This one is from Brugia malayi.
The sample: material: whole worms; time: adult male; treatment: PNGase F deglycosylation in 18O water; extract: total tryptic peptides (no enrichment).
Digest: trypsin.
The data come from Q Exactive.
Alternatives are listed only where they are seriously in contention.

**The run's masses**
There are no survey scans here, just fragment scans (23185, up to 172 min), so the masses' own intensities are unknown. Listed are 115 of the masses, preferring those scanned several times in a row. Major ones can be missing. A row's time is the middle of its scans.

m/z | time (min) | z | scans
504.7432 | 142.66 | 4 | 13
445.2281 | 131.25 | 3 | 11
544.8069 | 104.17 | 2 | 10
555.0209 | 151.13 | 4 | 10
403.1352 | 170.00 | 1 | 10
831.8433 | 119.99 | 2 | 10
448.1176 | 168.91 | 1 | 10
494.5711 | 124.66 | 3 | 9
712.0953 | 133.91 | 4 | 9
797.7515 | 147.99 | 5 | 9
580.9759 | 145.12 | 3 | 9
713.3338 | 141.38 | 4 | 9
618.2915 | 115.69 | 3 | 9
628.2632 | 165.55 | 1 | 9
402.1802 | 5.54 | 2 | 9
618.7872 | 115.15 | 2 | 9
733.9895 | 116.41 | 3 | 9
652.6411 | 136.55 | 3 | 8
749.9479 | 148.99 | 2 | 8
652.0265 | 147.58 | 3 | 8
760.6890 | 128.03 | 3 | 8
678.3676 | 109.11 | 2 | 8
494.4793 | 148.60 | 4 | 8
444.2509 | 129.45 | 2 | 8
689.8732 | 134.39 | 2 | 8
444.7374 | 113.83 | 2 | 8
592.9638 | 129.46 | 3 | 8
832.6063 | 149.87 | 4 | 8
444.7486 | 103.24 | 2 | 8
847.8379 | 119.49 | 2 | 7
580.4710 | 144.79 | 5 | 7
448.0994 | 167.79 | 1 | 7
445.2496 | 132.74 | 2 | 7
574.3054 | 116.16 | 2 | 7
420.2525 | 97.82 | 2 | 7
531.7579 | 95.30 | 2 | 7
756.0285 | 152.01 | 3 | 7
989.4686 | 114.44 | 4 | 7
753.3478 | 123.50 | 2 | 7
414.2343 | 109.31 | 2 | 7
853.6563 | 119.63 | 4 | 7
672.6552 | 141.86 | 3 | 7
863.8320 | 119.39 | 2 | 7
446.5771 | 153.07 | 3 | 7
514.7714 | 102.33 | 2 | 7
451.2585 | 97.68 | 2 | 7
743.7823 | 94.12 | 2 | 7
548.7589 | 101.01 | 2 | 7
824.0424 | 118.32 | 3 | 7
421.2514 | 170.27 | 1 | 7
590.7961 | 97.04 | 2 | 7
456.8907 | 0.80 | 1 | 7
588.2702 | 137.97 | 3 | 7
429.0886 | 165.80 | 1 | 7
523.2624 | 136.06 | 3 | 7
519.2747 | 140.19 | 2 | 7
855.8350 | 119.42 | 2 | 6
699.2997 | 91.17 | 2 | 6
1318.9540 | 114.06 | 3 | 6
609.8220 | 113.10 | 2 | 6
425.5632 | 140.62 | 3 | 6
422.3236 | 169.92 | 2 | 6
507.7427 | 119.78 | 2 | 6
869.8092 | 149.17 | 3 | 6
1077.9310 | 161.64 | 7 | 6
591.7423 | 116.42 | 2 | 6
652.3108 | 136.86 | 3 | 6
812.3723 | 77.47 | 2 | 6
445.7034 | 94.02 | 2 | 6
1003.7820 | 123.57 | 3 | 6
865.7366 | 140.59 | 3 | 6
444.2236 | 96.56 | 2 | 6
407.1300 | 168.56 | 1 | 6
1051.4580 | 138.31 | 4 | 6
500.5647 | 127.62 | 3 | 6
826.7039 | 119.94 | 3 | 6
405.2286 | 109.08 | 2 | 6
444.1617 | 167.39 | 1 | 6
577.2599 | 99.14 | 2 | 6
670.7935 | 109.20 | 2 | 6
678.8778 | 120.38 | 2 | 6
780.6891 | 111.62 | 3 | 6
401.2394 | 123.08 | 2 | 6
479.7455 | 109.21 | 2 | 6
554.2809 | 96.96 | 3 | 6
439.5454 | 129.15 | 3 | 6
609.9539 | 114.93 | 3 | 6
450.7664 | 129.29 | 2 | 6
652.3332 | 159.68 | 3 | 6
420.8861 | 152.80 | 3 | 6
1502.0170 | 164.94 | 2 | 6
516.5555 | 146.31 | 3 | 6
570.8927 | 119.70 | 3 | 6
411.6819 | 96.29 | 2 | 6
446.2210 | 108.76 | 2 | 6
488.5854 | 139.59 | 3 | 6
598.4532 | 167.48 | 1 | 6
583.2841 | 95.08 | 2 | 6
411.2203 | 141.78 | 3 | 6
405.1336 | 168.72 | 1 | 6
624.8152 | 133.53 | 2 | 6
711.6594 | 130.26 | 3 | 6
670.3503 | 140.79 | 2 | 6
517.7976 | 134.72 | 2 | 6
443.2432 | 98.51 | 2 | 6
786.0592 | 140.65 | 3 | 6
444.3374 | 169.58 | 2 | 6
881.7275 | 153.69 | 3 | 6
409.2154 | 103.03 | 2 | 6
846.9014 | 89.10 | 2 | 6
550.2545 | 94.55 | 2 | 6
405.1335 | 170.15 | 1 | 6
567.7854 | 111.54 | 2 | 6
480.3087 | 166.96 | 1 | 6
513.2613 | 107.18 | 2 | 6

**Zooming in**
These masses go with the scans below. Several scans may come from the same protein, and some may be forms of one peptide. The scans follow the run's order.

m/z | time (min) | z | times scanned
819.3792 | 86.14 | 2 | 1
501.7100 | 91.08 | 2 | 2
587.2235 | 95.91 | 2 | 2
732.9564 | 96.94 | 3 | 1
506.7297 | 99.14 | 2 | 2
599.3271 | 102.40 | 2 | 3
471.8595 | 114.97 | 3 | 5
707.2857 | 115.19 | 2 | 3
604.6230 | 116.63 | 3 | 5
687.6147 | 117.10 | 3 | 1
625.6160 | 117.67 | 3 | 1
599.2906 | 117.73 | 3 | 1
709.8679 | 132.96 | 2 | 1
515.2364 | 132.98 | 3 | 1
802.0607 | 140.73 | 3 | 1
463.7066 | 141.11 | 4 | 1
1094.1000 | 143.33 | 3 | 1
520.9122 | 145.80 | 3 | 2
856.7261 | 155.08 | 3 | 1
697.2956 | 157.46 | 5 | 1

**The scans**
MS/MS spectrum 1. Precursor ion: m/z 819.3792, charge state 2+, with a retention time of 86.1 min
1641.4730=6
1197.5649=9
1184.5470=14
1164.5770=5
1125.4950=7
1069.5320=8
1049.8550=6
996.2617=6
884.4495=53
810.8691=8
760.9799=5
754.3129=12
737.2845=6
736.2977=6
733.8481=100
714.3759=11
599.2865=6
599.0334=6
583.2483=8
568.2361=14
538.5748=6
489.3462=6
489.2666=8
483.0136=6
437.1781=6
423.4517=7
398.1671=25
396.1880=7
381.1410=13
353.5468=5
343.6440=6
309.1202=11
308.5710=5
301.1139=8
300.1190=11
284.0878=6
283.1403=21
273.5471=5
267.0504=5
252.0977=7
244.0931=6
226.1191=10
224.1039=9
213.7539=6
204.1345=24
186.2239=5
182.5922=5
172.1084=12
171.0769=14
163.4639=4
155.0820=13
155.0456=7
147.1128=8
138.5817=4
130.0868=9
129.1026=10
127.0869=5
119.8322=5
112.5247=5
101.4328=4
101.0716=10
Fragment assignments: 101.0716 (immonium Q) | 127.0869 (PG-CO internal) | 129.1026 (y1-H2O) | 130.0868 (y1-NH3) | 147.1128 (y1) | 155.0456 (b2-NH3) | 155.0820 (PG internal) | 171.0769 (P[+15.9949]G internal) | 204.1345 (y2) | 226.1191 (PQ internal) | 244.0931 (QD internal) | 252.0977 (b3-NH3) | 283.1403 (PGQ internal) | 301.1139 (GQD internal) | 309.1202 (b4-NH3) | 396.1880 (QP[+15.9949]GP internal) | 398.1671 (PGQD internal) | 437.1781 (b5-NH3) | 489.2666 (y5) | 568.2361 (P[+15.9949]GPQGD internal) | 583.2483 (PGQDGQ internal) | 714.3759 (y7) | 733.8481 (y15 2+) | 736.2977 (b8-H2O) | 737.2845 (b8-NH3) | 754.3129 (b8) | 810.8691 (parent-NH3 2+) | 884.4495 (y9) | 1069.5320 (y11) | 1184.5470 (y12)
Best hit: GNPGQDGQP[+15.9949]GPQGDIGK (prob. 0.75)
Protein: Cuticular collagen Bmcol-2 (Bm8444, A0A4E9F226), if the peptide is right

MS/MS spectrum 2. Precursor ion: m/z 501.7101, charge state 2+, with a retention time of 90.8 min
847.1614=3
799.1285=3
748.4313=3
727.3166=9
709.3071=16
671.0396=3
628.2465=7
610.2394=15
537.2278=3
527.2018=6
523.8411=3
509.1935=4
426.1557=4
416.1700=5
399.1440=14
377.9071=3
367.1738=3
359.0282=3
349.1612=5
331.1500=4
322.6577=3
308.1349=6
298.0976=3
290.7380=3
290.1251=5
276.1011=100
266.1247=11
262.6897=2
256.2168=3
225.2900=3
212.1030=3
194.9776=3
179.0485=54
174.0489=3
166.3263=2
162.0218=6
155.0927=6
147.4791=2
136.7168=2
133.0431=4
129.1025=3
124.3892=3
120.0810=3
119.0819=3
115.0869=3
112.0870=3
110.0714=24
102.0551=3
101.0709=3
Fragment assignments: 101.0709 (immonium Q) | 110.0714 (immonium H) | 133.0431 (immonium C(cam)) | 179.0485 (y1) | 266.1247 (HQ internal) | 276.1011 (y2) | 298.0976 (C[+57.0215]H internal) | 349.1612 (HQT-H2O internal) | 367.1738 (HQT internal) | 399.1440 (b3) | 426.1557 (C[+57.0215]HQ internal) | 509.1935 (b4-H2O) | 527.2018 (b4) | 610.2394 (b5-H2O) | 628.2465 (b5) | 709.3071 (b6-H2O) | 727.3166 (b6)
Best hit: TC[+57.0215]HQTVPC[+57.0215] (prob. 0.98)
Protein: Bm5878 (Bm5878, A0A0H5S4B8)

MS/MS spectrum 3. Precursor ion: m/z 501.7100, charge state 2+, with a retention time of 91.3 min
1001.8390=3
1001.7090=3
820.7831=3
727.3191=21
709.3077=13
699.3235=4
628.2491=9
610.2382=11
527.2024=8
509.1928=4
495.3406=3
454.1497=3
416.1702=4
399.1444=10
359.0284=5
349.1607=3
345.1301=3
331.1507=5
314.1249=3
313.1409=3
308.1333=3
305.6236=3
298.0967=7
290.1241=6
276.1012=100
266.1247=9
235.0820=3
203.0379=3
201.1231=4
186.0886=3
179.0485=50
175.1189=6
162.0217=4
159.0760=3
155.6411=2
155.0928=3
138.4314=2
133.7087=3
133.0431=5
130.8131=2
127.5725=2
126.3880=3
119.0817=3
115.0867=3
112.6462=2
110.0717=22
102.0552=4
The same precursor as scan 2. Shared peaks include scan 2's b3, b4, b5, b6, y1 and y2.
Fragment assignments: 110.0717 (immonium H) | 133.0431 (immonium C(cam)) | 179.0485 (y1) | 201.1231 (TV internal) | 266.1247 (HQ internal) | 276.1012 (y2) | 298.0967 (C[+57.0215]H internal) | 305.6236 (b5-H2O 2+) | 399.1444 (b3) | 509.1928 (b4-H2O) | 527.2024 (b4) | 610.2382 (b5-H2O) | 628.2491 (b5) | 699.3235 (a6) | 709.3077 (b6-H2O) | 727.3191 (b6)
Best hit: TC[+57.0215]HQTVPC[+57.0215] (prob. 0.99)
Protein: Bm5878 (Bm5878, A0A0H5S4B8)

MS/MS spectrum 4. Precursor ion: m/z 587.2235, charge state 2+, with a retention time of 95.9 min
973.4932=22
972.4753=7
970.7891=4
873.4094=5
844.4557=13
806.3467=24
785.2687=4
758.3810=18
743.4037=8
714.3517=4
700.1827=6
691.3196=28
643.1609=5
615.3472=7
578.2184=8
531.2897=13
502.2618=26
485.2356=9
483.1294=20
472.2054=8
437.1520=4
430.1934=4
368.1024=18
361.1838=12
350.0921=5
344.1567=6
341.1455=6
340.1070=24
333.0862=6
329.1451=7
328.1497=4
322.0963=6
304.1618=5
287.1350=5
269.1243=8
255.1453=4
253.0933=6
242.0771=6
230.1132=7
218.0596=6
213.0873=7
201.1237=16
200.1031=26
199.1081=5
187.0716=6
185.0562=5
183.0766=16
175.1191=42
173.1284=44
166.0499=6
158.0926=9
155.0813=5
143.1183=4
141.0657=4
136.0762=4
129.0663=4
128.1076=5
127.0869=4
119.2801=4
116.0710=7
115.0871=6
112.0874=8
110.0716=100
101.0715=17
Fragment assignments: 110.0716 (immonium H) | 112.0874 (immonium R-NH3) | 158.0926 (y1-NH3) | 175.1191 (y1) | 187.0716 (GE internal) | 218.0596 (C[+57.0215]G internal) | 253.0933 (HD internal) | 287.1350 (y2-NH3) | 304.1618 (y2) | 333.0862 (DC[+57.0215]G internal) | 340.1070 (a3) | 344.1567 (y3-NH3) | 350.0921 (b3-H2O) | 361.1838 (y3) | 368.1024 (b3) | 472.2054 (y8 2+) | 483.1294 (b4) | 531.2897 (y5) | 578.2184 (parent-H2O 2+) | 643.1609 (b5) | 691.3196 (y6) | 700.1827 (b6) | 806.3467 (y7)
Best hit: C[+39.9949]SHDC[+57.0215]GIGER (prob. 0.75)
Protein: Bm5878 (Bm5878, A0A0H5S4B8), if the peptide is right

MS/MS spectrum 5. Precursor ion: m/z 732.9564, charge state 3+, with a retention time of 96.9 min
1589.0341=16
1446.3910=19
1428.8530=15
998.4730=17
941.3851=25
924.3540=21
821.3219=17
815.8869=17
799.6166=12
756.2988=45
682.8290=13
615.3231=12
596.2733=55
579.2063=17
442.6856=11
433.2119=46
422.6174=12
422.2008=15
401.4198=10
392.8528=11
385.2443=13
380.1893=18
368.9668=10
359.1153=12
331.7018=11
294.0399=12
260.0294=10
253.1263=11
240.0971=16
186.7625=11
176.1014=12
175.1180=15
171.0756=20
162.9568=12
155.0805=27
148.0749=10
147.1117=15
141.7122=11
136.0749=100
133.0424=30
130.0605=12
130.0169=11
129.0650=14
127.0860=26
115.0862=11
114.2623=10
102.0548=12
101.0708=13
Fragment assignments: 101.0708 (immonium Q) | 102.0548 (immonium E) | 133.0424 (immonium C(cam)) | 136.0749 (immonium Y) | 175.1180 (y1) | 359.1153 (QDD internal) | 433.2119 (y4) | 442.6856 (y7 2+) | 596.2733 (y5) | 756.2988 (y6) | 821.3219 (b7) | 924.3540 (y8-NH3) | 941.3851 (y8)
Best hit: LGYEQDDSSC[+57.0215]TGQC[+57.0215]YGNSR (prob. 0.90)
Protein: Bm5878 (Bm5878, A0A0H5S4B8)

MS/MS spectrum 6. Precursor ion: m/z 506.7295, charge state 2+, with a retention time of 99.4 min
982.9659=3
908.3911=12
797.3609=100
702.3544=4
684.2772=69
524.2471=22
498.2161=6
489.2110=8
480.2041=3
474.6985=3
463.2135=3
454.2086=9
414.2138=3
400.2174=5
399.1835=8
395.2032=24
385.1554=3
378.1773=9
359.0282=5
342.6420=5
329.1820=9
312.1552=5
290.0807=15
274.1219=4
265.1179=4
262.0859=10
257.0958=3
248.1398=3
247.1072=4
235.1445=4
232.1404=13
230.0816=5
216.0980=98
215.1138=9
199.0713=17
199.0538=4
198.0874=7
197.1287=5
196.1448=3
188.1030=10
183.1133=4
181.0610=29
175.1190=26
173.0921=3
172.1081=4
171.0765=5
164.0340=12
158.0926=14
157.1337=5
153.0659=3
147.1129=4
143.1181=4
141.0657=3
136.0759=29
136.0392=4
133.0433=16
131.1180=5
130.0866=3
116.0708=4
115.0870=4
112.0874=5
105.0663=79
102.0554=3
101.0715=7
Fragment assignments: 101.0715 (immonium Q) | 102.0554 (immonium E) | 112.0874 (immonium R-NH3) | 133.0433 (immonium C(cam)) | 136.0759 (immonium Y) | 158.0926 (y1-NH3) | 175.1190 (y1) | 188.1030 (a2) | 198.0874 (b2-H2O) | 199.0713 (b2-NH3) | 215.1138 (y2-NH3) | 216.0980 (b2) | 232.1404 (y2) | 262.0859 (C[+57.0215]E-CO internal) | 274.1219 (LC[+57.0215] internal) | 290.0807 (C[+57.0215]E internal) | 312.1552 (b3-NH3) | 329.1820 (b3) | 342.6420 (y5 2+) | 378.1773 (y3-NH3) | 395.2032 (y3) | 399.1835 (y6 2+) | 454.2086 (y7-H2O 2+) | 463.2135 (y7 2+) | 489.2110 (b4) | 498.2161 (parent-NH3 2+) | 524.2471 (y4) | 684.2772 (y5) | 797.3609 (y6) | 908.3911 (y7-NH3)
Best hit: SQLC[+57.0215]EYGR (prob. 0.99)
Protein: Bm5878 (Bm5878, A0A0H5S4B8)

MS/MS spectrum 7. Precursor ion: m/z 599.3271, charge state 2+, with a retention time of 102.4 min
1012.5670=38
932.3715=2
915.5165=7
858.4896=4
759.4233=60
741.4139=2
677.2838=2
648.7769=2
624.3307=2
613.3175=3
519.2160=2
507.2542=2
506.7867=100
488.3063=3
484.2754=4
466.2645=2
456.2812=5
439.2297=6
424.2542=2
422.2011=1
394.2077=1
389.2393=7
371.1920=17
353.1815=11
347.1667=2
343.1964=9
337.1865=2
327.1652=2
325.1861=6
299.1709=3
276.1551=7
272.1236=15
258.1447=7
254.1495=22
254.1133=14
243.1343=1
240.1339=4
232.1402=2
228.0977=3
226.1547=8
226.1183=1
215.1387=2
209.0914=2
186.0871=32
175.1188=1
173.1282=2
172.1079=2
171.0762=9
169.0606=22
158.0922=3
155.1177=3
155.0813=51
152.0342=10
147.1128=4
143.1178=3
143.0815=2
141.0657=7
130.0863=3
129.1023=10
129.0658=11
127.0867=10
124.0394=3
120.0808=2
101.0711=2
Fragment assignments: 101.0711 (immonium Q) | 127.0867 (PG-CO internal) | 129.1023 (y1-H2O) | 130.0863 (y1-NH3) | 143.0815 (P[+15.9949]G-CO internal) | 147.1128 (y1) | 155.0813 (PG internal) | 158.0922 (a2) | 169.0606 (b2-NH3) | 171.0762 (P[+15.9949]G internal) | 186.0871 (b2) | 215.1387 (IE-CO internal) | 226.1183 (QP internal) | 243.1343 (IE internal) | 254.1133 (P[+15.9949]GT-H2O internal) | 254.1495 (PGV internal) | 258.1447 (y2-H2O) | 272.1236 (P[+15.9949]GT internal) | 276.1551 (y2) | 327.1652 (GVP[+15.9949]G internal) | 371.1920 (VP[+15.9949]GT internal) | 389.2393 (y3) | 422.2011 (b5-NH3) | 439.2297 (b5) | 484.2754 (P[+15.9949]GTVI internal) | 488.3063 (y4) | 506.7867 (y10 2+) | 613.3175 (P[+15.9949]GTVIE internal) | 741.4139 (y7-H2O) | 759.4233 (y7) | 858.4896 (y8) | 915.5165 (y9) | 1012.5670 (y10)
Best hit: GQPGVP[+15.9949]GTVIEK (prob. 0.70)
Protein: Cuticular collagen Bmcol-2 (Bm8444, A0A4E9F226), if the peptide is right

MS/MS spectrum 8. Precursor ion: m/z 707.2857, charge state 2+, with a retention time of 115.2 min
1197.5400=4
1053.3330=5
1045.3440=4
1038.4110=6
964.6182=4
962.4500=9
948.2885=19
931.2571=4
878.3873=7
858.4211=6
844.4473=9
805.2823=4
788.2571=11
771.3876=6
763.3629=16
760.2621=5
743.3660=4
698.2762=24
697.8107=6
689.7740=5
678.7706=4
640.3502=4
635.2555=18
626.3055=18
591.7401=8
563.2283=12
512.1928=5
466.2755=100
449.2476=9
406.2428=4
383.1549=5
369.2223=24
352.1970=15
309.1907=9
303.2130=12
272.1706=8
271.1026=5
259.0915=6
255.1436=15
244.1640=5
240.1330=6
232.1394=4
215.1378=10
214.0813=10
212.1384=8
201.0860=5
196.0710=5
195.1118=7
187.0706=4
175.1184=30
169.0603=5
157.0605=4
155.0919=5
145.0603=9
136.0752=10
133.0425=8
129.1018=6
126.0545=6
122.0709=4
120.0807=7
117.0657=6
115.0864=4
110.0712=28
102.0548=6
Fragment assignments: 110.0712 (immonium H) | 117.0657 (a2) | 133.0425 (immonium C(cam)) | 145.0603 (b2) | 175.1184 (y1) | 195.1118 (PP internal) | 214.0813 (b3-H2O) | 255.1436 (y2-NH3) | 271.1026 (b4-H2O) | 272.1706 (y2) | 352.1970 (y3-NH3) | 369.2223 (y3) | 449.2476 (y4-NH3) | 466.2755 (y4) | 563.2283 (y9 2+) | 591.7401 (y10 2+) | 626.3055 (y5) | 635.2555 (y11 2+) | 678.7706 (y12 2+) | 698.2762 (parent-H2O 2+) | 760.2621 (a8) | 763.3629 (y6) | 788.2571 (b8) | 878.3873 (y7) | 948.2885 (b9) | 1038.4110 (y8) | 1045.3440 (b10)
Best hit: GSSGSC[+57.0215]DHC[+57.0215]PPPR (prob. 0.99)
Protein: Cuticular collagen Bmcol-2 (Bm8444, A0A4E9F226)

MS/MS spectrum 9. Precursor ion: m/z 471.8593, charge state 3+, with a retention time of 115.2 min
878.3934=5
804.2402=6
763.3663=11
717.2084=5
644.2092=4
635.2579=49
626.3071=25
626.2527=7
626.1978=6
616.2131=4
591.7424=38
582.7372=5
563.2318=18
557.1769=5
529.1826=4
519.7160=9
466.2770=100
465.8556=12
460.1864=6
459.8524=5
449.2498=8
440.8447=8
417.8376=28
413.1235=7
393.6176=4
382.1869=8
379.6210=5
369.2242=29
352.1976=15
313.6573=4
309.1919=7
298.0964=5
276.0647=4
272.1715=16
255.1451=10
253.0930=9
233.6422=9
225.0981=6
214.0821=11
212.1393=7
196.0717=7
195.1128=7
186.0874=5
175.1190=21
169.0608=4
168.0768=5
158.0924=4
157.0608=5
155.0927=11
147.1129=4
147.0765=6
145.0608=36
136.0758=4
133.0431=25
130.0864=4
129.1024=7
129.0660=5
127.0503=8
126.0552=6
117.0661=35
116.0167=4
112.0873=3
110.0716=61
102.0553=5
Same neutral mass as scan 8, in a different charge state and at about the same time. Recurring here: scan 8's y3, y4, y5, y6, y7, y9 2+, y10 2+ and y11 2+.
Fragment assignments: 110.0716 (immonium H) | 112.0873 (immonium R-NH3) | 117.0661 (a2) | 127.0503 (b2-H2O) | 133.0431 (immonium C(cam)) | 145.0608 (b2) | 158.0924 (y1-NH3) | 175.1190 (y1) | 195.1128 (PP internal) | 214.0821 (b3-H2O) | 225.0981 (DH-CO internal) | 233.6422 (y4 2+) | 253.0930 (DH internal) | 255.1451 (y2-NH3) | 272.1715 (y2) | 276.0647 (C[+57.0215]D internal) | 298.0964 (HC[+57.0215] internal) | 313.6573 (y5 2+) | 352.1976 (y3-NH3) | 369.2242 (y3) | 382.1869 (y6 2+) | 413.1235 (C[+57.0215]DH internal) | 449.2498 (y4-NH3) | 465.8556 (parent-H2O 3+) | 466.2770 (y4) | 519.7160 (y8 2+) | 563.2318 (y9 2+) | 582.7372 (y10-H2O 2+) | 591.7424 (y10 2+) | 626.2527 (y11-H2O 2+) | 626.3071 (y5) | 635.2579 (y11 2+) | 763.3663 (y6) | 878.3934 (y7)
Best hit: GSSGSC[+57.0215]DHC[+57.0215]PPPR (prob. 0.99)
Protein: Cuticular collagen Bmcol-2 (Bm8444, A0A4E9F226)

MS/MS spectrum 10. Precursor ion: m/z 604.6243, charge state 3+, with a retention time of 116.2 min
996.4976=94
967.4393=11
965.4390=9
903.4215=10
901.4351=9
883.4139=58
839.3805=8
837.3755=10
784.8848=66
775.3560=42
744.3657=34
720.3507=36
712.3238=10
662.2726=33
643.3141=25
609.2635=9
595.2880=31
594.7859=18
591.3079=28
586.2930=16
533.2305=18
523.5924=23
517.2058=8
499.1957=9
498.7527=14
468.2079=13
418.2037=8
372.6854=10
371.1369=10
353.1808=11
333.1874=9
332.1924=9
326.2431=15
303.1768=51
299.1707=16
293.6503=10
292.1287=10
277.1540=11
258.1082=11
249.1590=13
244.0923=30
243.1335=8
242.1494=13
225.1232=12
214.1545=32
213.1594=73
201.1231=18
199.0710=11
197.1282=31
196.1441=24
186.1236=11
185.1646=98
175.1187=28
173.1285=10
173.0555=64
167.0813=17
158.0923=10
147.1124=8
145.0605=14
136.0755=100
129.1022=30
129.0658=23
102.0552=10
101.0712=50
Fragment assignments: 101.0712 (immonium Q) | 102.0552 (immonium E) | 145.0605 (a2) | 158.0923 (y1-NH3) | 173.0555 (b2) | 175.1187 (y1) | 244.0923 (b3) | 293.6503 (y5 2+) | 372.6854 (y7 2+) | 523.5924 (y16 3+) | 586.2930 (y5) | 643.3141 (y6) | 744.3657 (y7) | 784.8848 (y16 2+)
Best hit: DGAP[+15.9949]GKPGSDGITGPQGER (prob. 0.20) / DGAPGKP[+15.9949]GSDGITGPQGER (prob. 0.20)
The peaks do not settle the modification site.
Protein: Cuticular collagen Bmcol-2 (Bm8444, A0A4E9F226), if the peptide is right

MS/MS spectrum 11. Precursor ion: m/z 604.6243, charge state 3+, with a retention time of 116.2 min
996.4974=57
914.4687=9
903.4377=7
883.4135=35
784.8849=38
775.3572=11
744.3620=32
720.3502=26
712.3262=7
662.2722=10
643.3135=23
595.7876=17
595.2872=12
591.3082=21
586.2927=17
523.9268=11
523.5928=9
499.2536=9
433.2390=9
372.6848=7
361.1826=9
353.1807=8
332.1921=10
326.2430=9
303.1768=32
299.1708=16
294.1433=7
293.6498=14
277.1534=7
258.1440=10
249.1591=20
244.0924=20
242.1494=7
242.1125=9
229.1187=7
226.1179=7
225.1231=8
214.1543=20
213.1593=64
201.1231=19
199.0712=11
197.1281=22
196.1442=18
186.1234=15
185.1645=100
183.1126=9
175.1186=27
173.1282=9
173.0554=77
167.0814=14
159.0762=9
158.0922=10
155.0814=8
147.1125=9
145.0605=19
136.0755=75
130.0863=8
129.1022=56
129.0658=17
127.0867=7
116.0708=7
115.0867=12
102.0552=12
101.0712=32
Fragment assignments: 101.0712 (immonium Q) | 102.0552 (immonium E) | 145.0605 (a2) | 158.0922 (y1-NH3) | 173.0554 (b2) | 175.1186 (y1) | 226.1179 (GAP internal) | 244.0924 (b3) | 293.6498 (y5 2+) | 299.1708 (GKP[+15.9949] internal) | 361.1826 (y3) | 372.6848 (y7 2+) | 523.5928 (y16 3+) | 523.9268 (y16 3+ isotope) | 586.2927 (y5) | 643.3135 (y6) | 744.3620 (y7) | 784.8849 (y16 2+) | 914.4687 (y9)
Best hit: DGAPGKP[+15.9949]GSDGITGPQGER (prob. 0.20) / DGAP[+15.9949]GKPGSDGITGPQGER (prob. 0.20)
The peaks do not settle the modification site.
Protein: Cuticular collagen Bmcol-2 (Bm8444, A0A4E9F226), if the peptide is right

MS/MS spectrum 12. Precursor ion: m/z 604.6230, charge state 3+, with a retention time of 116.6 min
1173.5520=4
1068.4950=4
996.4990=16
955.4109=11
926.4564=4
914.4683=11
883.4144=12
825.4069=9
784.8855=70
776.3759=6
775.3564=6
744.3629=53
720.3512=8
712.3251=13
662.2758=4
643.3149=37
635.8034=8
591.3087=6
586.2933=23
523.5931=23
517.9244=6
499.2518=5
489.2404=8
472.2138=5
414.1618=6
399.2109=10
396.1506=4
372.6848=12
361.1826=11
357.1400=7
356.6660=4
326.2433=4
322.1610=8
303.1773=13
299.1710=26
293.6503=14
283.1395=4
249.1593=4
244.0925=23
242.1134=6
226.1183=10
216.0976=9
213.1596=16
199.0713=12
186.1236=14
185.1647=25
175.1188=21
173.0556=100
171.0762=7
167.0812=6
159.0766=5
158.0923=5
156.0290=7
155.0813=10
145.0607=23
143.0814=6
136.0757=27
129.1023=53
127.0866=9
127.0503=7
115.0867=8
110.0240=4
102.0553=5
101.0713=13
Fragment assignments: 101.0713 (immonium Q) | 102.0553 (immonium E) | 127.0866 (PG-CO internal) | 143.0814 (P[+15.9949]G-CO internal) | 145.0607 (a2) | 155.0813 (PG internal) | 158.0923 (y1-NH3) | 159.0766 (TG internal) | 171.0762 (P[+15.9949]G internal) | 173.0556 (b2) | 175.1188 (y1) | 186.1236 (GK internal) | 216.0976 (a3) | 226.1183 (PQ internal) | 242.1134 (GAP[+15.9949] internal) | 244.0925 (b3) | 283.1395 (GPQ internal) | 293.6503 (y5 2+) | 299.1710 (P[+15.9949]GK internal) | 322.1610 (y6 2+) | 357.1400 (b4) | 361.1826 (y3) | 372.6848 (y7 2+) | 396.1506 (b5-H2O) | 414.1618 (b5) | 472.2138 (y4-NH3) | 489.2404 (y4) | 523.5931 (y16 3+) | 586.2933 (y5) | 635.8034 (y13 2+) | 643.3149 (y6) | 744.3629 (y7) | 776.3759 (y16-NH3 2+) | 784.8855 (y16 2+) | 914.4683 (y9) | 955.4109 (b11) | 1068.4950 (b12) | 1173.5520 (y12)
Best hit: DGAP[+15.9949]GKPGSDGITGPQGER (prob. 0.90)
Protein: Cuticular collagen Bmcol-2 (Bm8444, A0A4E9F226)

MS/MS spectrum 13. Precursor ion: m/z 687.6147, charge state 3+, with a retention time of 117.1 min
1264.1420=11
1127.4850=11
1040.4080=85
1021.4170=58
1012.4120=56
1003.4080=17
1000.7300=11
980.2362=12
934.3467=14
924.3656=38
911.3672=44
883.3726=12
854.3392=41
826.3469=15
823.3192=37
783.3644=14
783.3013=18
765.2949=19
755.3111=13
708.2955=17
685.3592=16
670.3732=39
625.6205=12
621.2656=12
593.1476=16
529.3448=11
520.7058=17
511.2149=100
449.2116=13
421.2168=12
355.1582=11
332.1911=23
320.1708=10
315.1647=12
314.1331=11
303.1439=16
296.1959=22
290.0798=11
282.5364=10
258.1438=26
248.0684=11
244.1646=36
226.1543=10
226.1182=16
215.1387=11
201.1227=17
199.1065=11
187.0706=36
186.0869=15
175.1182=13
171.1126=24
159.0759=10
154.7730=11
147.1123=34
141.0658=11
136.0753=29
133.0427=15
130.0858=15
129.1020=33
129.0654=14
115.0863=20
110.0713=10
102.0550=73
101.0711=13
Fragment assignments: 101.0711 (immonium Q) | 102.0550 (immonium E) | 129.0654 (AG internal) | 129.1020 (y1-H2O) | 130.0858 (y1-NH3) | 133.0427 (immonium C(cam)) | 136.0753 (immonium Y) | 141.0658 (SA-H2O internal) | 147.1123 (y1) | 159.0759 (SA internal) | 171.1126 (PT-CO internal) | 186.0869 (GQ internal) | 187.0706 (GE internal) | 199.1065 (PT internal) | 248.0684 (C[+57.0215]S internal) | 258.1438 (y2-NH3) | 290.0798 (EC[+57.0215] internal) | 303.1439 (b2-NH3) | 314.1331 (PTD internal) | 315.1647 (y3-NH3) | 320.1708 (b2) | 332.1911 (y3) | 355.1582 (AGEP internal) | 421.2168 (a3) | 449.2116 (b3) | 511.2149 (y9 2+) | 520.7058 (b9 2+) | 621.2656 (y5) | 708.2955 (y6) | 755.3111 (a6) | 765.2949 (b6-H2O) | 783.3013 (b6) | 823.3192 (y7) | 826.3469 (a7) | 854.3392 (b7) | 883.3726 (a8) | 911.3672 (b8) | 924.3656 (y8) | 1003.4080 (y9-H2O) | 1012.4120 (a9) | 1021.4170 (y9) | 1040.4080 (b9)
Best hit: YREC[+57.0215]SSAGEPTDSC[+57.0215]EGQK (prob. 0.99)
Protein: Bm5878 (Bm5878, A0A0H5S4B8)

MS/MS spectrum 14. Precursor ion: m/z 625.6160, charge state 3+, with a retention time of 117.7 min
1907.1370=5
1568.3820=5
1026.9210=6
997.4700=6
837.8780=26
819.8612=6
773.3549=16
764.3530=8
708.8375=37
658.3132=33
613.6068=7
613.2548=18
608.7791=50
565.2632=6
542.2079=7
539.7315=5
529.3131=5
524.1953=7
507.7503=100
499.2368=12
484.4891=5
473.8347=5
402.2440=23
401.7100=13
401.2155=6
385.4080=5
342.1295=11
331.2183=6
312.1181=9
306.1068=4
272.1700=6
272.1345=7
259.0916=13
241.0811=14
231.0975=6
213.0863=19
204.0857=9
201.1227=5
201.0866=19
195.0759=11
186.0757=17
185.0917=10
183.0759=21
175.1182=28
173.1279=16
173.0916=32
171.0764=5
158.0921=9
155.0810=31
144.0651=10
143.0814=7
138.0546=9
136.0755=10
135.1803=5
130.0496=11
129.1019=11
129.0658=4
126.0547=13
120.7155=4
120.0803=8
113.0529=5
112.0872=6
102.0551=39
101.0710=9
Fragment assignments: 102.0551 (a1) | 112.0872 (immonium R-NH3) | 158.0921 (y1-NH3) | 173.0916 (a2) | 173.1279 (TV-CO internal) | 175.1182 (y1) | 183.0759 (b2-H2O) | 185.0917 (DP-CO internal) | 201.0866 (b2) | 201.1227 (TV internal) | 213.0863 (DP internal) | 231.0975 (ET internal) | 241.0811 (EE-H2O internal) | 259.0916 (EE internal) | 272.1345 (y2-NH3) | 312.1181 (b3-H2O) | 401.7100 (y6 2+) | 402.2440 (y3) | 499.2368 (y8-NH3 2+) | 507.7503 (y8 2+) | 542.2079 (b5-H2O) | 565.2632 (y9 2+) | 608.7791 (y10 2+) | 613.2548 (PDRED internal) | 658.3132 (y11 2+) | 708.8375 (y12 2+) | 764.3530 (y13-H2O 2+) | 773.3549 (y13 2+) | 837.8780 (y14 2+) | 997.4700 (y8-NH3)
Best hit: EAEETVSDPDREDINR (prob. 0.99)
Protein: Isocitrate dehydrogenase [NAD] subunit, mitochondrial (bma-idhb-1, A0A0H5S228)

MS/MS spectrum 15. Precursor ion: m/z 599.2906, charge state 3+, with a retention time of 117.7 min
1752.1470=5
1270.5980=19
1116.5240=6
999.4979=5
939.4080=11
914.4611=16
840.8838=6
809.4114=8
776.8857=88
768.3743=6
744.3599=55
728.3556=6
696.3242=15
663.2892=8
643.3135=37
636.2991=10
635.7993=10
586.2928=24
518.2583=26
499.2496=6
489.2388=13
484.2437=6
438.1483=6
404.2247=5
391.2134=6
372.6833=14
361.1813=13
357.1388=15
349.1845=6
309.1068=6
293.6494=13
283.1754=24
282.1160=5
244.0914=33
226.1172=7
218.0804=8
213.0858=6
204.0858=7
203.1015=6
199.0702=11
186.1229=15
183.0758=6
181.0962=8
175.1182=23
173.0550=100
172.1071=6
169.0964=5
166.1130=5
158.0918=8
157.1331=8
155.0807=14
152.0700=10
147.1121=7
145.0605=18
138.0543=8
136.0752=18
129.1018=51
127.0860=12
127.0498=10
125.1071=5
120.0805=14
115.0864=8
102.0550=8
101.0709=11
Compared with scan 12, the neutral mass is about 16.00 Da lighter. Recurring here: scan 12's y4, y5, y5 2+, y6, y7, y7 2+, y9 and y13 2+. Shifted by that mass, divided by the ion's charge: that scan's b11 to 939.4080, y16 2+ to 776.8857, y16 3+ to 518.2583.
Fragment assignments: 101.0709 (immonium Q) | 102.0550 (immonium E) | 127.0860 (PG-CO internal) | 145.0605 (a2) | 155.0807 (PG internal) | 158.0918 (y1-NH3) | 169.0964 (AP internal) | 173.0550 (b2) | 175.1182 (y1) | 181.0962 (y3 2+) | 186.1229 (GK internal) | 226.1172 (PQ internal) | 244.0914 (b3) | 283.1754 (PGK internal) | 293.6494 (y5 2+) | 357.1388 (PGSD internal) | 361.1813 (y3) | 372.6833 (y7 2+) | 489.2388 (y4) | 518.2583 (y16 3+) | 586.2928 (y5) | 635.7993 (y13 2+) | 636.2991 (y13 2+ isotope) | 643.3135 (y6) | 728.3556 (y15 2+) | 744.3599 (y7) | 768.3743 (y16-NH3 2+) | 776.8857 (y16 2+) | 914.4611 (y9) | 939.4080 (b11) | 1116.5240 (y11) | 1270.5980 (y13)
Best hit: DGAPGKPGSDGITGPQGER (prob. 0.99)
Protein: Cuticular collagen Bmcol-2 (Bm8444, A0A4E9F226)

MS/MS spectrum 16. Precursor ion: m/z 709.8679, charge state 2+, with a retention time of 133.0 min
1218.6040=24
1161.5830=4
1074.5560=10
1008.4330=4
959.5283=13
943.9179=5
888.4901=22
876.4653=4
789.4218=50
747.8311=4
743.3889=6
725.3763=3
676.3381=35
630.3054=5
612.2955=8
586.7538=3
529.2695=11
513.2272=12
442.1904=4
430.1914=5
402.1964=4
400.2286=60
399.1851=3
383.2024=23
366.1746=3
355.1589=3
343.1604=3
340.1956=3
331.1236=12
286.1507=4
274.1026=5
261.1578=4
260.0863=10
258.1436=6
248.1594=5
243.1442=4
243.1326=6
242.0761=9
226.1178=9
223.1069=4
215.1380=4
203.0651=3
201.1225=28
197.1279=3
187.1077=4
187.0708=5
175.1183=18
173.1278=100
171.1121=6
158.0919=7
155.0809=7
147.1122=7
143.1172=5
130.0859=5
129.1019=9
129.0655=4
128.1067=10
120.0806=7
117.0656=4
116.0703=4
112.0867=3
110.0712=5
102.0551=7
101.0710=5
Fragment assignments: 101.0710 (GA-CO internal) | 102.0551 (immonium E) | 112.0867 (immonium R-NH3) | 120.0806 (immonium F) | 129.0655 (GA internal) | 143.1172 (IG-CO internal) | 155.0809 (PG internal) | 158.0919 (y1-NH3) | 171.1121 (IG internal) | 173.1278 (a2) | 175.1183 (y1) | 187.0708 (DA internal) | 201.1225 (b2) | 203.0651 (SD internal) | 226.1178 (PGA internal) | 242.0761 (GSD-H2O internal) | 258.1436 (b3) | 260.0863 (GSD internal) | 261.1578 (IF internal) | 274.1026 (SDA internal) | 286.1507 (y3-NH3) | 331.1236 (GSDA internal) | 355.1589 (EPGA internal) | 383.2024 (y4-NH3) | 400.2286 (y4) | 442.1904 (b5-H2O) | 513.2272 (b6-H2O) | 529.2695 (y5) | 612.2955 (b7-H2O) | 630.3054 (b7) | 676.3381 (y6) | 725.3763 (b8-H2O) | 743.3889 (b8) | 789.4218 (y7) | 888.4901 (y8) | 959.5283 (y9) | 1074.5560 (y10) | 1161.5830 (y11) | 1218.6040 (y12)
Best hit: SIGSDAVIFEPGAR (prob. 0.99)
Protein: Isocitrate dehydrogenase [NAD] subunit, mitochondrial (bma-idhb-1, A0A0H5S228)

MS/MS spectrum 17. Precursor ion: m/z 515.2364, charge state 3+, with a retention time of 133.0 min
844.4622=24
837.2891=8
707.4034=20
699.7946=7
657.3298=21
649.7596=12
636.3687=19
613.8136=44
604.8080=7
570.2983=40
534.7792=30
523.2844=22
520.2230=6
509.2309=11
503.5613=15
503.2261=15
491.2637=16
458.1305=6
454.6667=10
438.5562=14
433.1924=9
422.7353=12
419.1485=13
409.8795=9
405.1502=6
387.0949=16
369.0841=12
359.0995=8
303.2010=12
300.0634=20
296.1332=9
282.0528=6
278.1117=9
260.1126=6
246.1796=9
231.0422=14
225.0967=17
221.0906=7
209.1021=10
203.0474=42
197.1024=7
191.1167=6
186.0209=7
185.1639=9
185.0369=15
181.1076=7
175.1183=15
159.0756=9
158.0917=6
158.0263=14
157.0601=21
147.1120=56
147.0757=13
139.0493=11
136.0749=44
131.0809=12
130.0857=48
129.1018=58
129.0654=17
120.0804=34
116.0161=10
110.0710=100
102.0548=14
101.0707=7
Fragment assignments: 110.0710 (immonium H) | 116.0161 (a1) | 129.1018 (y1-H2O) | 130.0857 (y1-NH3) | 131.0809 (SA-CO internal) | 136.0749 (immonium Y) | 147.1120 (y1) | 159.0756 (SA internal) | 181.1076 (HA-CO internal) | 197.1024 (SH-CO internal) | 203.0474 (a2) | 209.1021 (HA internal) | 221.0906 (GY internal) | 225.0967 (SH internal) | 231.0422 (b2) | 246.1796 (y2) | 278.1117 (GYG internal) | 296.1332 (ASH internal) | 300.0634 (b3-H2O) | 303.2010 (y3) | 387.0949 (b4-H2O) | 419.1485 (b8 2+) | 422.7353 (y8 2+) | 433.1924 (ASHH internal) | 438.5562 (y13 3+) | 454.6667 (b9 2+) | 458.1305 (b5-H2O) | 491.2637 (y9 2+) | 509.2309 (parent-H2O 3+) | 523.2844 (y5) | 534.7792 (y10 2+) | 570.2983 (y11 2+) | 604.8080 (y12-H2O 2+) | 613.8136 (y12 2+) | 636.3687 (y6) | 649.7596 (b13 2+) | 657.3298 (y13 2+) | 707.4034 (y7) | 837.2891 (b8) | 844.4622 (y8)
Best hit: C[+39.9949]SSSASHHALGYGVK (prob. 0.75)
Protein: Bm5878 (Bm5878, A0A0H5S4B8), if the peptide is right

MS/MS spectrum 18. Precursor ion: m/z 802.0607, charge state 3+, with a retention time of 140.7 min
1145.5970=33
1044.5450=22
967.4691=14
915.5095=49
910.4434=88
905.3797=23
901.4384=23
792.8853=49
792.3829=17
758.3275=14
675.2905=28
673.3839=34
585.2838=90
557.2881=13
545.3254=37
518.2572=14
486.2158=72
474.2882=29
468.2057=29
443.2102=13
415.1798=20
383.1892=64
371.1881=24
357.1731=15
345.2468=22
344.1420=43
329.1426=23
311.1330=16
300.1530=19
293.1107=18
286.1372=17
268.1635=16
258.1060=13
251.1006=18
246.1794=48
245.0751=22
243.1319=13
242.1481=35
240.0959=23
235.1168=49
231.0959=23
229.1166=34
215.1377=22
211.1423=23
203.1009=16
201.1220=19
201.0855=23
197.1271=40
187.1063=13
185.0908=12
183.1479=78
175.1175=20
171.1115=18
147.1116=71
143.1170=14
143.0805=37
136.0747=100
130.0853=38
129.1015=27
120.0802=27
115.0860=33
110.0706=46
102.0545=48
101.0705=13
Fragment assignments: 101.0705 (immonium Q) | 102.0545 (immonium E) | 115.0860 (a2) | 129.1015 (y1-H2O) | 130.0853 (y1-NH3) | 136.0747 (immonium Y) | 143.0805 (b2) | 143.1170 (AV-CO internal) | 147.1116 (y1) | 171.1115 (AV internal) | 183.1479 (PI-CO internal) | 197.1271 (VP internal) | 201.0855 (AE internal) | 201.1220 (VE-CO internal) | 203.1009 (ET-CO internal) | 211.1423 (PI internal) | 215.1377 (EL-CO internal) | 229.1166 (VE internal) | 231.0959 (ET internal) | 240.0959 (EQ-H2O internal) | 242.1481 (b3) | 243.1319 (EL internal) | 245.0751 (ED internal) | 246.1794 (y2) | 258.1060 (EQ internal) | 268.1635 (PIG internal) | 286.1372 (IGD internal) | 293.1107 (YE internal) | 300.1530 (AVE internal) | 311.1330 (EQA-H2O internal) | 329.1426 (EQA internal) | 344.1420 (VED internal) | 345.2468 (y3) | 371.1881 (b4) | 383.1892 (PIGD internal) | 415.1798 (AVED internal) | 443.2102 (VEDV internal) | 468.2057 (b5-H2O) | 474.2882 (y4) | 486.2158 (b5) | 545.3254 (y5) | 557.2881 (a6) | 585.2838 (b6) | 673.3839 (y6) | 675.2905 (PIGDYE internal) | 901.4384 (y16-H2O 2+) | 910.4434 (y16 2+) | 915.5095 (y8) | 967.4691 (b10) | 1044.5450 (y9) | 1145.5970 (y10)
Best hit: AAVEDVPIGDYETELEQAEVVK (prob. 0.99)
Protein: 2-oxoisovalerate dehydrogenase subunit beta, mitochondrial (Bm3652, A0A1U7F0K6)

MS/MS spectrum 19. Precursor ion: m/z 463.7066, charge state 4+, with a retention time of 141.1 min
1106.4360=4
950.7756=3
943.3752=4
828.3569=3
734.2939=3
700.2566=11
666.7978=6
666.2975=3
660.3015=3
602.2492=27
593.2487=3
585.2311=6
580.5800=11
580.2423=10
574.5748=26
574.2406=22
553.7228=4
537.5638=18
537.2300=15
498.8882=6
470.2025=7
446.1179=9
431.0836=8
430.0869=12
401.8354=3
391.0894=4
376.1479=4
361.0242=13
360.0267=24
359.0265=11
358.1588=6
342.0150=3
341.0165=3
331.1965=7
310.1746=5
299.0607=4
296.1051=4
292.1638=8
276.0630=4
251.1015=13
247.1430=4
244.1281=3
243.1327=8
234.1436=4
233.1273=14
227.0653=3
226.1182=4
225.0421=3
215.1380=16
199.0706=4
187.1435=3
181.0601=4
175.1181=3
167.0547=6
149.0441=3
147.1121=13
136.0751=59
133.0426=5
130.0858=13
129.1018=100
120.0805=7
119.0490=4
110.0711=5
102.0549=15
Fragment assignments: 102.0549 (immonium E) | 129.1018 (y1-H2O) | 130.0858 (y1-NH3) | 133.0426 (immonium C(cam)) | 136.0751 (immonium Y) | 147.1121 (y1) | 215.1380 (a2) | 243.1327 (b2) | 292.1638 (y2-H2O) | 310.1746 (y2) | 358.1588 (b3) | 376.1479 (PYD internal) | 391.0894 (DDC[+57.0215] internal) | 401.8354 (y9 3+) | 470.2025 (y3) | 498.8882 (y11 3+) | 537.2300 (y12 3+) | 537.5638 (y12 3+ isotope) | 553.7228 (y8 2+) | 580.2423 (y13 3+) | 580.5800 (y13 3+ isotope) | 585.2311 (y4) | 593.2487 (y9-H2O 2+) | 602.2492 (y9 2+) | 666.2975 (y10 2+) | 700.2566 (y5) | 734.2939 (PYDKDD internal) | 828.3569 (y6) | 943.3752 (y7) | 1106.4360 (y8)
Best hit: LEDYKPYDKDDC[+57.0215]YK (prob. 0.99)
Protein: Bm6724 (Bm6724, A0A0I9N5K1)

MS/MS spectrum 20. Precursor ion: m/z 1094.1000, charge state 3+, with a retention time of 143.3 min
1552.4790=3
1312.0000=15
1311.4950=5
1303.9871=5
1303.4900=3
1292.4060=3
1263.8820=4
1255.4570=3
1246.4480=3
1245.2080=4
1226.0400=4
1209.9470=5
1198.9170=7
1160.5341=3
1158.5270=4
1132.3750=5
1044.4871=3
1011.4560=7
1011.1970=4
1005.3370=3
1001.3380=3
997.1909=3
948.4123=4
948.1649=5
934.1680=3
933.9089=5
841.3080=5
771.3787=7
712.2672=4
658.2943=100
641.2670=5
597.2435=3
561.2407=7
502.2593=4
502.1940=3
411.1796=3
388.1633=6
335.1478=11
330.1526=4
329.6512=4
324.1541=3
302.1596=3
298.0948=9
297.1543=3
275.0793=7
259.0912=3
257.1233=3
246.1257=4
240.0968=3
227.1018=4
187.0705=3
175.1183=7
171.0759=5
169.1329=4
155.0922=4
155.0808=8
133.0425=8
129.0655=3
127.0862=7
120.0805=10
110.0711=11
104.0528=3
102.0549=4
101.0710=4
Fragment assignments: 102.0549 (immonium E) | 104.0528 (immonium M) | 110.0711 (immonium H) | 133.0425 (immonium C(cam)) | 175.1183 (y1) | 187.0705 (GE internal) | 227.1018 (PE internal) | 259.0912 (Q[+0.9840]E internal) | 275.0793 (NC[+57.0215] internal) | 298.0948 (b2) | 324.1541 (PPE internal) | 329.6512 (y5 2+) | 335.1478 (y2) | 388.1633 (INC[+57.0215] internal) | 411.1796 (b3) | 561.2407 (y4) | 597.2435 (b5) | 641.2670 (y5-NH3) | 658.2943 (y5) | 712.2672 (b6) | 771.3787 (y6) | 841.3080 (b7) | 1001.3380 (b8) | 1005.3370 (b17 2+) | 1044.4871 (y8) | 1132.3750 (b9) | 1158.5270 (y9) | 1198.9170 (b20 2+) | 1246.4480 (b21-H2O 2+) | 1255.4570 (b21 2+) | 1292.4060 (b10) | 1303.4900 (b22-NH3 2+) | 1303.9871 (b22-NH3 2+ isotope) | 1312.0000 (b22 2+)
Best hit: HC[+57.0215]IGEDEC[+57.0215]MC[+57.0215]SGDAQ[+0.9840]EEINC[+57.0215]LLPPEC[+57.0215]R (prob. 0.65) / HC[+57.0215]IGEDEC[+57.0215]MC[+57.0215]SGDAQEEIN[+0.9840]C[+57.0215]LLPPEC[+57.0215]R (prob. 0.10)
The peaks do not settle the modification site.
Protein: Bm5878 (Bm5878, A0A0H5S4B8), if the peptide is right

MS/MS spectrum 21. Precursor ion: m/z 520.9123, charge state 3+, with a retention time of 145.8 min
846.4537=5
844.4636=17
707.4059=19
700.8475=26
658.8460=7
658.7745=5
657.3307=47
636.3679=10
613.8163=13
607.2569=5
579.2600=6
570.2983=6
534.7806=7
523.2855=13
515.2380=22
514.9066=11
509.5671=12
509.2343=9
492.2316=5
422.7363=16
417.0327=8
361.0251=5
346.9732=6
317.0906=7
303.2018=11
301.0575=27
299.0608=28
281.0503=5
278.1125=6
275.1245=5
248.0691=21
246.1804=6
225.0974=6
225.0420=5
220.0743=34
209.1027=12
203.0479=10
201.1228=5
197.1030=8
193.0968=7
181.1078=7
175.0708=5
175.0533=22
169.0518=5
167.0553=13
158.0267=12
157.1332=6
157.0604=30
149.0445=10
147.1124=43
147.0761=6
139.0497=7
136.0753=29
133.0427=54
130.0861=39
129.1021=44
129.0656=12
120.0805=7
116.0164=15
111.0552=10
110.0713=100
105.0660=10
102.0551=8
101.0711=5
Fragment assignments: 110.0713 (immonium H) | 129.1021 (y1-H2O) | 130.0861 (y1-NH3) | 133.0427 (a1) | 136.0753 (immonium Y) | 147.0761 (SS-CO internal) | 147.1124 (y1) | 157.0604 (SS-H2O internal) | 175.0708 (SS internal) | 181.1078 (HA-CO internal) | 197.1030 (SH-CO internal) | 209.1027 (HA internal) | 220.0743 (a2) | 225.0974 (SH internal) | 246.1804 (y2) | 248.0691 (b2) | 275.1245 (HH internal) | 278.1125 (GYG internal) | 303.2018 (y3) | 317.0906 (b3-H2O) | 422.7363 (y8 2+) | 514.9066 (parent-H2O 3+) | 515.2380 (parent-NH3 3+) | 523.2855 (y5) | 534.7806 (y10 2+) | 570.2983 (y11 2+) | 613.8163 (y12 2+) | 636.3679 (y6) | 657.3307 (y13 2+) | 700.8475 (y14 2+) | 707.4059 (y7) | 844.4636 (y8)
Best hit: C[+57.0215]SSSASHHALGYGVK (prob. 0.99)
Protein: Bm5878 (Bm5878, A0A0H5S4B8)

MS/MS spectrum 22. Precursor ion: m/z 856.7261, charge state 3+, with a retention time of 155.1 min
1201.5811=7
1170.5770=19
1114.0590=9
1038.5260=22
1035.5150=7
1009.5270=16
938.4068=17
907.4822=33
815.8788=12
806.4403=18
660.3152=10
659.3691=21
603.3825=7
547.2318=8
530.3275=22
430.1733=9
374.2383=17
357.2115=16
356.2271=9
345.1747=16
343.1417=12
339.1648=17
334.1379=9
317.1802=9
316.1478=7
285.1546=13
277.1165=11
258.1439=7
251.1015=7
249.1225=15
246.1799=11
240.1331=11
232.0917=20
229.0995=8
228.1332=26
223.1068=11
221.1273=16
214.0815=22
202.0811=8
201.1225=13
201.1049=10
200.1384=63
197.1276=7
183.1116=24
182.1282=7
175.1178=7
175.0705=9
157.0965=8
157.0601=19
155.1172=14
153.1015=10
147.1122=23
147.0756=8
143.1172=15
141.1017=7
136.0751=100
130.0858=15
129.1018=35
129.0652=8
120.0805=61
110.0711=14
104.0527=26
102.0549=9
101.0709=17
Fragment assignments: 101.0709 (immonium Q) | 102.0549 (immonium E) | 104.0527 (immonium M) | 120.0805 (immonium F) | 129.1018 (y1-H2O) | 130.0858 (y1-NH3) | 136.0751 (immonium Y) | 147.0756 (a2) | 147.1122 (y1) | 157.0601 (b2-H2O) | 157.0965 (GV internal) | 175.0705 (b2) | 183.1116 (LS-H2O internal) | 200.1384 (VQ-CO internal) | 201.1049 (PM-CO internal) | 201.1225 (LS internal) | 202.0811 (NS internal) | 214.0815 (b3-H2O) | 221.1273 (TF-CO internal) | 223.1068 (SY-CO internal) | 228.1332 (VQ internal) | 229.0995 (PM internal) | 232.0917 (b3) | 240.1331 (SGL-H2O internal) | 246.1799 (y2) | 249.1225 (TF internal) | 251.1015 (SY internal) | 258.1439 (SGL internal) | 277.1165 (FE internal) | 285.1546 (GVQ internal) | 316.1478 (LSD internal) | 317.1802 (a4) | 334.1379 (FEG internal) | 343.1417 (PMN internal) | 345.1747 (b4) | 356.2271 (y3-H2O) | 357.2115 (y3-NH3) | 374.2383 (y3) | 430.1733 (PMNS internal) | 530.3275 (y5) | 547.2318 (b6) | 659.3691 (y6) | 660.3152 (b7) | 806.4403 (y7) | 815.8788 (y14 2+) | 907.4822 (y8) | 938.4068 (b9) | 1038.5260 (y9) | 1201.5811 (y10)
Best hit: SSGLSDLYDPMNSYMTFEGVQVK (prob. 0.99)
Protein: NTF2-related export protein (bma-ran-4, A0A0J9XUC7)

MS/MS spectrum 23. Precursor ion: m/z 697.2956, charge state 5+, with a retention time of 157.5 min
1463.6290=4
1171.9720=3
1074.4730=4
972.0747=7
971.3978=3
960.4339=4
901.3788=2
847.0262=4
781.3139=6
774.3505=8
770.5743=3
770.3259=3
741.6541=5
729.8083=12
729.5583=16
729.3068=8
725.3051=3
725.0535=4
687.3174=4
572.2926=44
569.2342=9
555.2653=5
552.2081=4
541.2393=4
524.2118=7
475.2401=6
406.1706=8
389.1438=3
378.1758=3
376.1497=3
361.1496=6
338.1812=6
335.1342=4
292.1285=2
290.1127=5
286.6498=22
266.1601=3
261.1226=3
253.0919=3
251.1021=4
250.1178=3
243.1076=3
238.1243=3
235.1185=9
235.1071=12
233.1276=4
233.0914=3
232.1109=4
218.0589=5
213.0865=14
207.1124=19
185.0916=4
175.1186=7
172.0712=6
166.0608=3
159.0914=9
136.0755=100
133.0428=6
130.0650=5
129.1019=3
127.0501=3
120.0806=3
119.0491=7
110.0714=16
Fragment assignments: 110.0714 (immonium H) | 133.0428 (immonium C(cam)) | 136.0755 (immonium Y) | 159.0914 (immonium W) | 172.0712 (GN internal) | 175.1186 (y1) | 185.0916 (PD-CO internal) | 207.1124 (a2) | 213.0865 (PD internal) | 218.0589 (GC[+57.0215] internal) | 233.1276 (YP-CO internal) | 235.1071 (b2) | 235.1185 (PH internal) | 238.1243 (y3 2+) | 243.1076 (AGN internal) | 253.0919 (DH internal) | 261.1226 (YP internal) | 266.1601 (HK internal) | 286.6498 (y4 2+) | 292.1285 (b3) | 335.1342 (GNY internal) | 338.1812 (y2) | 376.1497 (YPD internal) | 378.1758 (a4) | 389.1438 (b4-NH3) | 406.1706 (b4) | 475.2401 (y3) | 541.2393 (a5) | 552.2081 (b5-NH3) | 555.2653 (y4-NH3) | 569.2342 (b5) | 572.2926 (y4) | 687.3174 (y5) | 741.6541 (y17 3+) | 774.3505 (y6) | 781.3139 (b7) | 847.0262 (y20 3+) | 901.3788 (y21 3+) | 960.4339 (y7) | 972.0747 (y23 3+) | 1074.4730 (y8) | 1463.6290 (y11)
Best hit: YAGNYPDYGC[+57.0215]VTYDHKDPYENWSDPHYR (prob. 0.99)
Protein: Bm6724 (Bm6724, A0A0I9N5K1)

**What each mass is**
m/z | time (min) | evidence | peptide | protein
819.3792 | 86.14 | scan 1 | GNPGQDGQP[+15.9949]GPQGDIGK (uncertain) | Cuticular collagen Bmcol-2 (A0A4E9F226), if the peptide is right
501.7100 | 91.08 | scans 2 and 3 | TC[+57.0215]HQTVPC[+57.0215] | Bm5878 (A0A0H5S4B8)
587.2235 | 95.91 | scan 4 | C[+39.9949]SHDC[+57.0215]GIGER (uncertain) | Bm5878 (A0A0H5S4B8), if the peptide is right
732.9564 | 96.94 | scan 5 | LGYEQDDSSC[+57.0215]TGQC[+57.0215]YGNSR | Bm5878 (A0A0H5S4B8)
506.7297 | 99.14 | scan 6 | SQLC[+57.0215]EYGR | Bm5878 (A0A0H5S4B8)
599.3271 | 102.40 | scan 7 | GQPGVP[+15.9949]GTVIEK (uncertain) | Cuticular collagen Bmcol-2 (A0A4E9F226), if the peptide is right
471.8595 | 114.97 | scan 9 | GSSGSC[+57.0215]DHC[+57.0215]PPPR | Cuticular collagen Bmcol-2 (A0A4E9F226)
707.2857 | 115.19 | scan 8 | GSSGSC[+57.0215]DHC[+57.0215]PPPR | Cuticular collagen Bmcol-2 (A0A4E9F226)
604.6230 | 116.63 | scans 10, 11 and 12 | DGAP[+15.9949]GKPGSDGITGPQGER | Cuticular collagen Bmcol-2 (A0A4E9F226)
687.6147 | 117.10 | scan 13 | YREC[+57.0215]SSAGEPTDSC[+57.0215]EGQK | Bm5878 (A0A0H5S4B8)
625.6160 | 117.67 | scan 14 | EAEETVSDPDREDINR | bma-idhb-1
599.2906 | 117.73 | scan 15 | DGAPGKPGSDGITGPQGER | Cuticular collagen Bmcol-2 (A0A4E9F226)
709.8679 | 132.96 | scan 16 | SIGSDAVIFEPGAR | bma-idhb-1
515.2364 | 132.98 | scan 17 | C[+39.9949]SSSASHHALGYGVK (uncertain) | Bm5878 (A0A0H5S4B8), if the peptide is right
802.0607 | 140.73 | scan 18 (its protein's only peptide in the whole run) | AAVEDVPIGDYETELEQAEVVK | 2-oxoisovalerate dehydrogenase subunit beta, mitochondrial (A0A1U7F0K6) (rests on one peptide)
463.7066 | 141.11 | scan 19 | LEDYKPYDKDDC[+57.0215]YK | Bm6724 (A0A0I9N5K1)
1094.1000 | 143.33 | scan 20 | HC[+57.0215]IGEDEC[+57.0215]MC[+57.0215]SGDAQ[+0.9840]EEINC[+57.0215]LLPPEC[+57.0215]R (uncertain) | Bm5878 (A0A0H5S4B8), if the peptide is right
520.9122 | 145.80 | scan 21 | C[+57.0215]SSSASHHALGYGVK | Bm5878 (A0A0H5S4B8)
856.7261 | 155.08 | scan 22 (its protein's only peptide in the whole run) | SSGLSDLYDPMNSYMTFEGVQVK | bma-ran-4 (rests on one peptide)
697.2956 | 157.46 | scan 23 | YAGNYPDYGC[+57.0215]VTYDHKDPYENWSDPHYR | Bm6724 (A0A0I9N5K1)

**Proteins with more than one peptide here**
- Scans 2, 3, 5, 6, 13 and 21: 5 peptides of Bm5878 (Bm5878, A0A0H5S4B8). These scans cover residues 209-216, 223-237, 467-474, 737-754 and 795-813 of its 1066 residues. Scans 4, 17 and 20 may belong here too.
- Scans 8, 9, 12 and 15: 2 peptides of Cuticular collagen Bmcol-2 (Bm8444, A0A4E9F226). These scans cover residues 299-330 of its 335 residues. Scans 1, 7, 10 and 11 may belong here too.
- Scans 14 and 16: 2 peptides of Isocitrate dehydrogenase [NAD] subunit, mitochondrial (bma-idhb-1, A0A0H5S228). These scans cover residues 103-118 and 284-297 of its 371 residues.
- Scans 19 and 23: 2 peptides of Bm6724 (Bm6724, A0A0I9N5K1). These scans cover residues 108-149 of its 180 residues.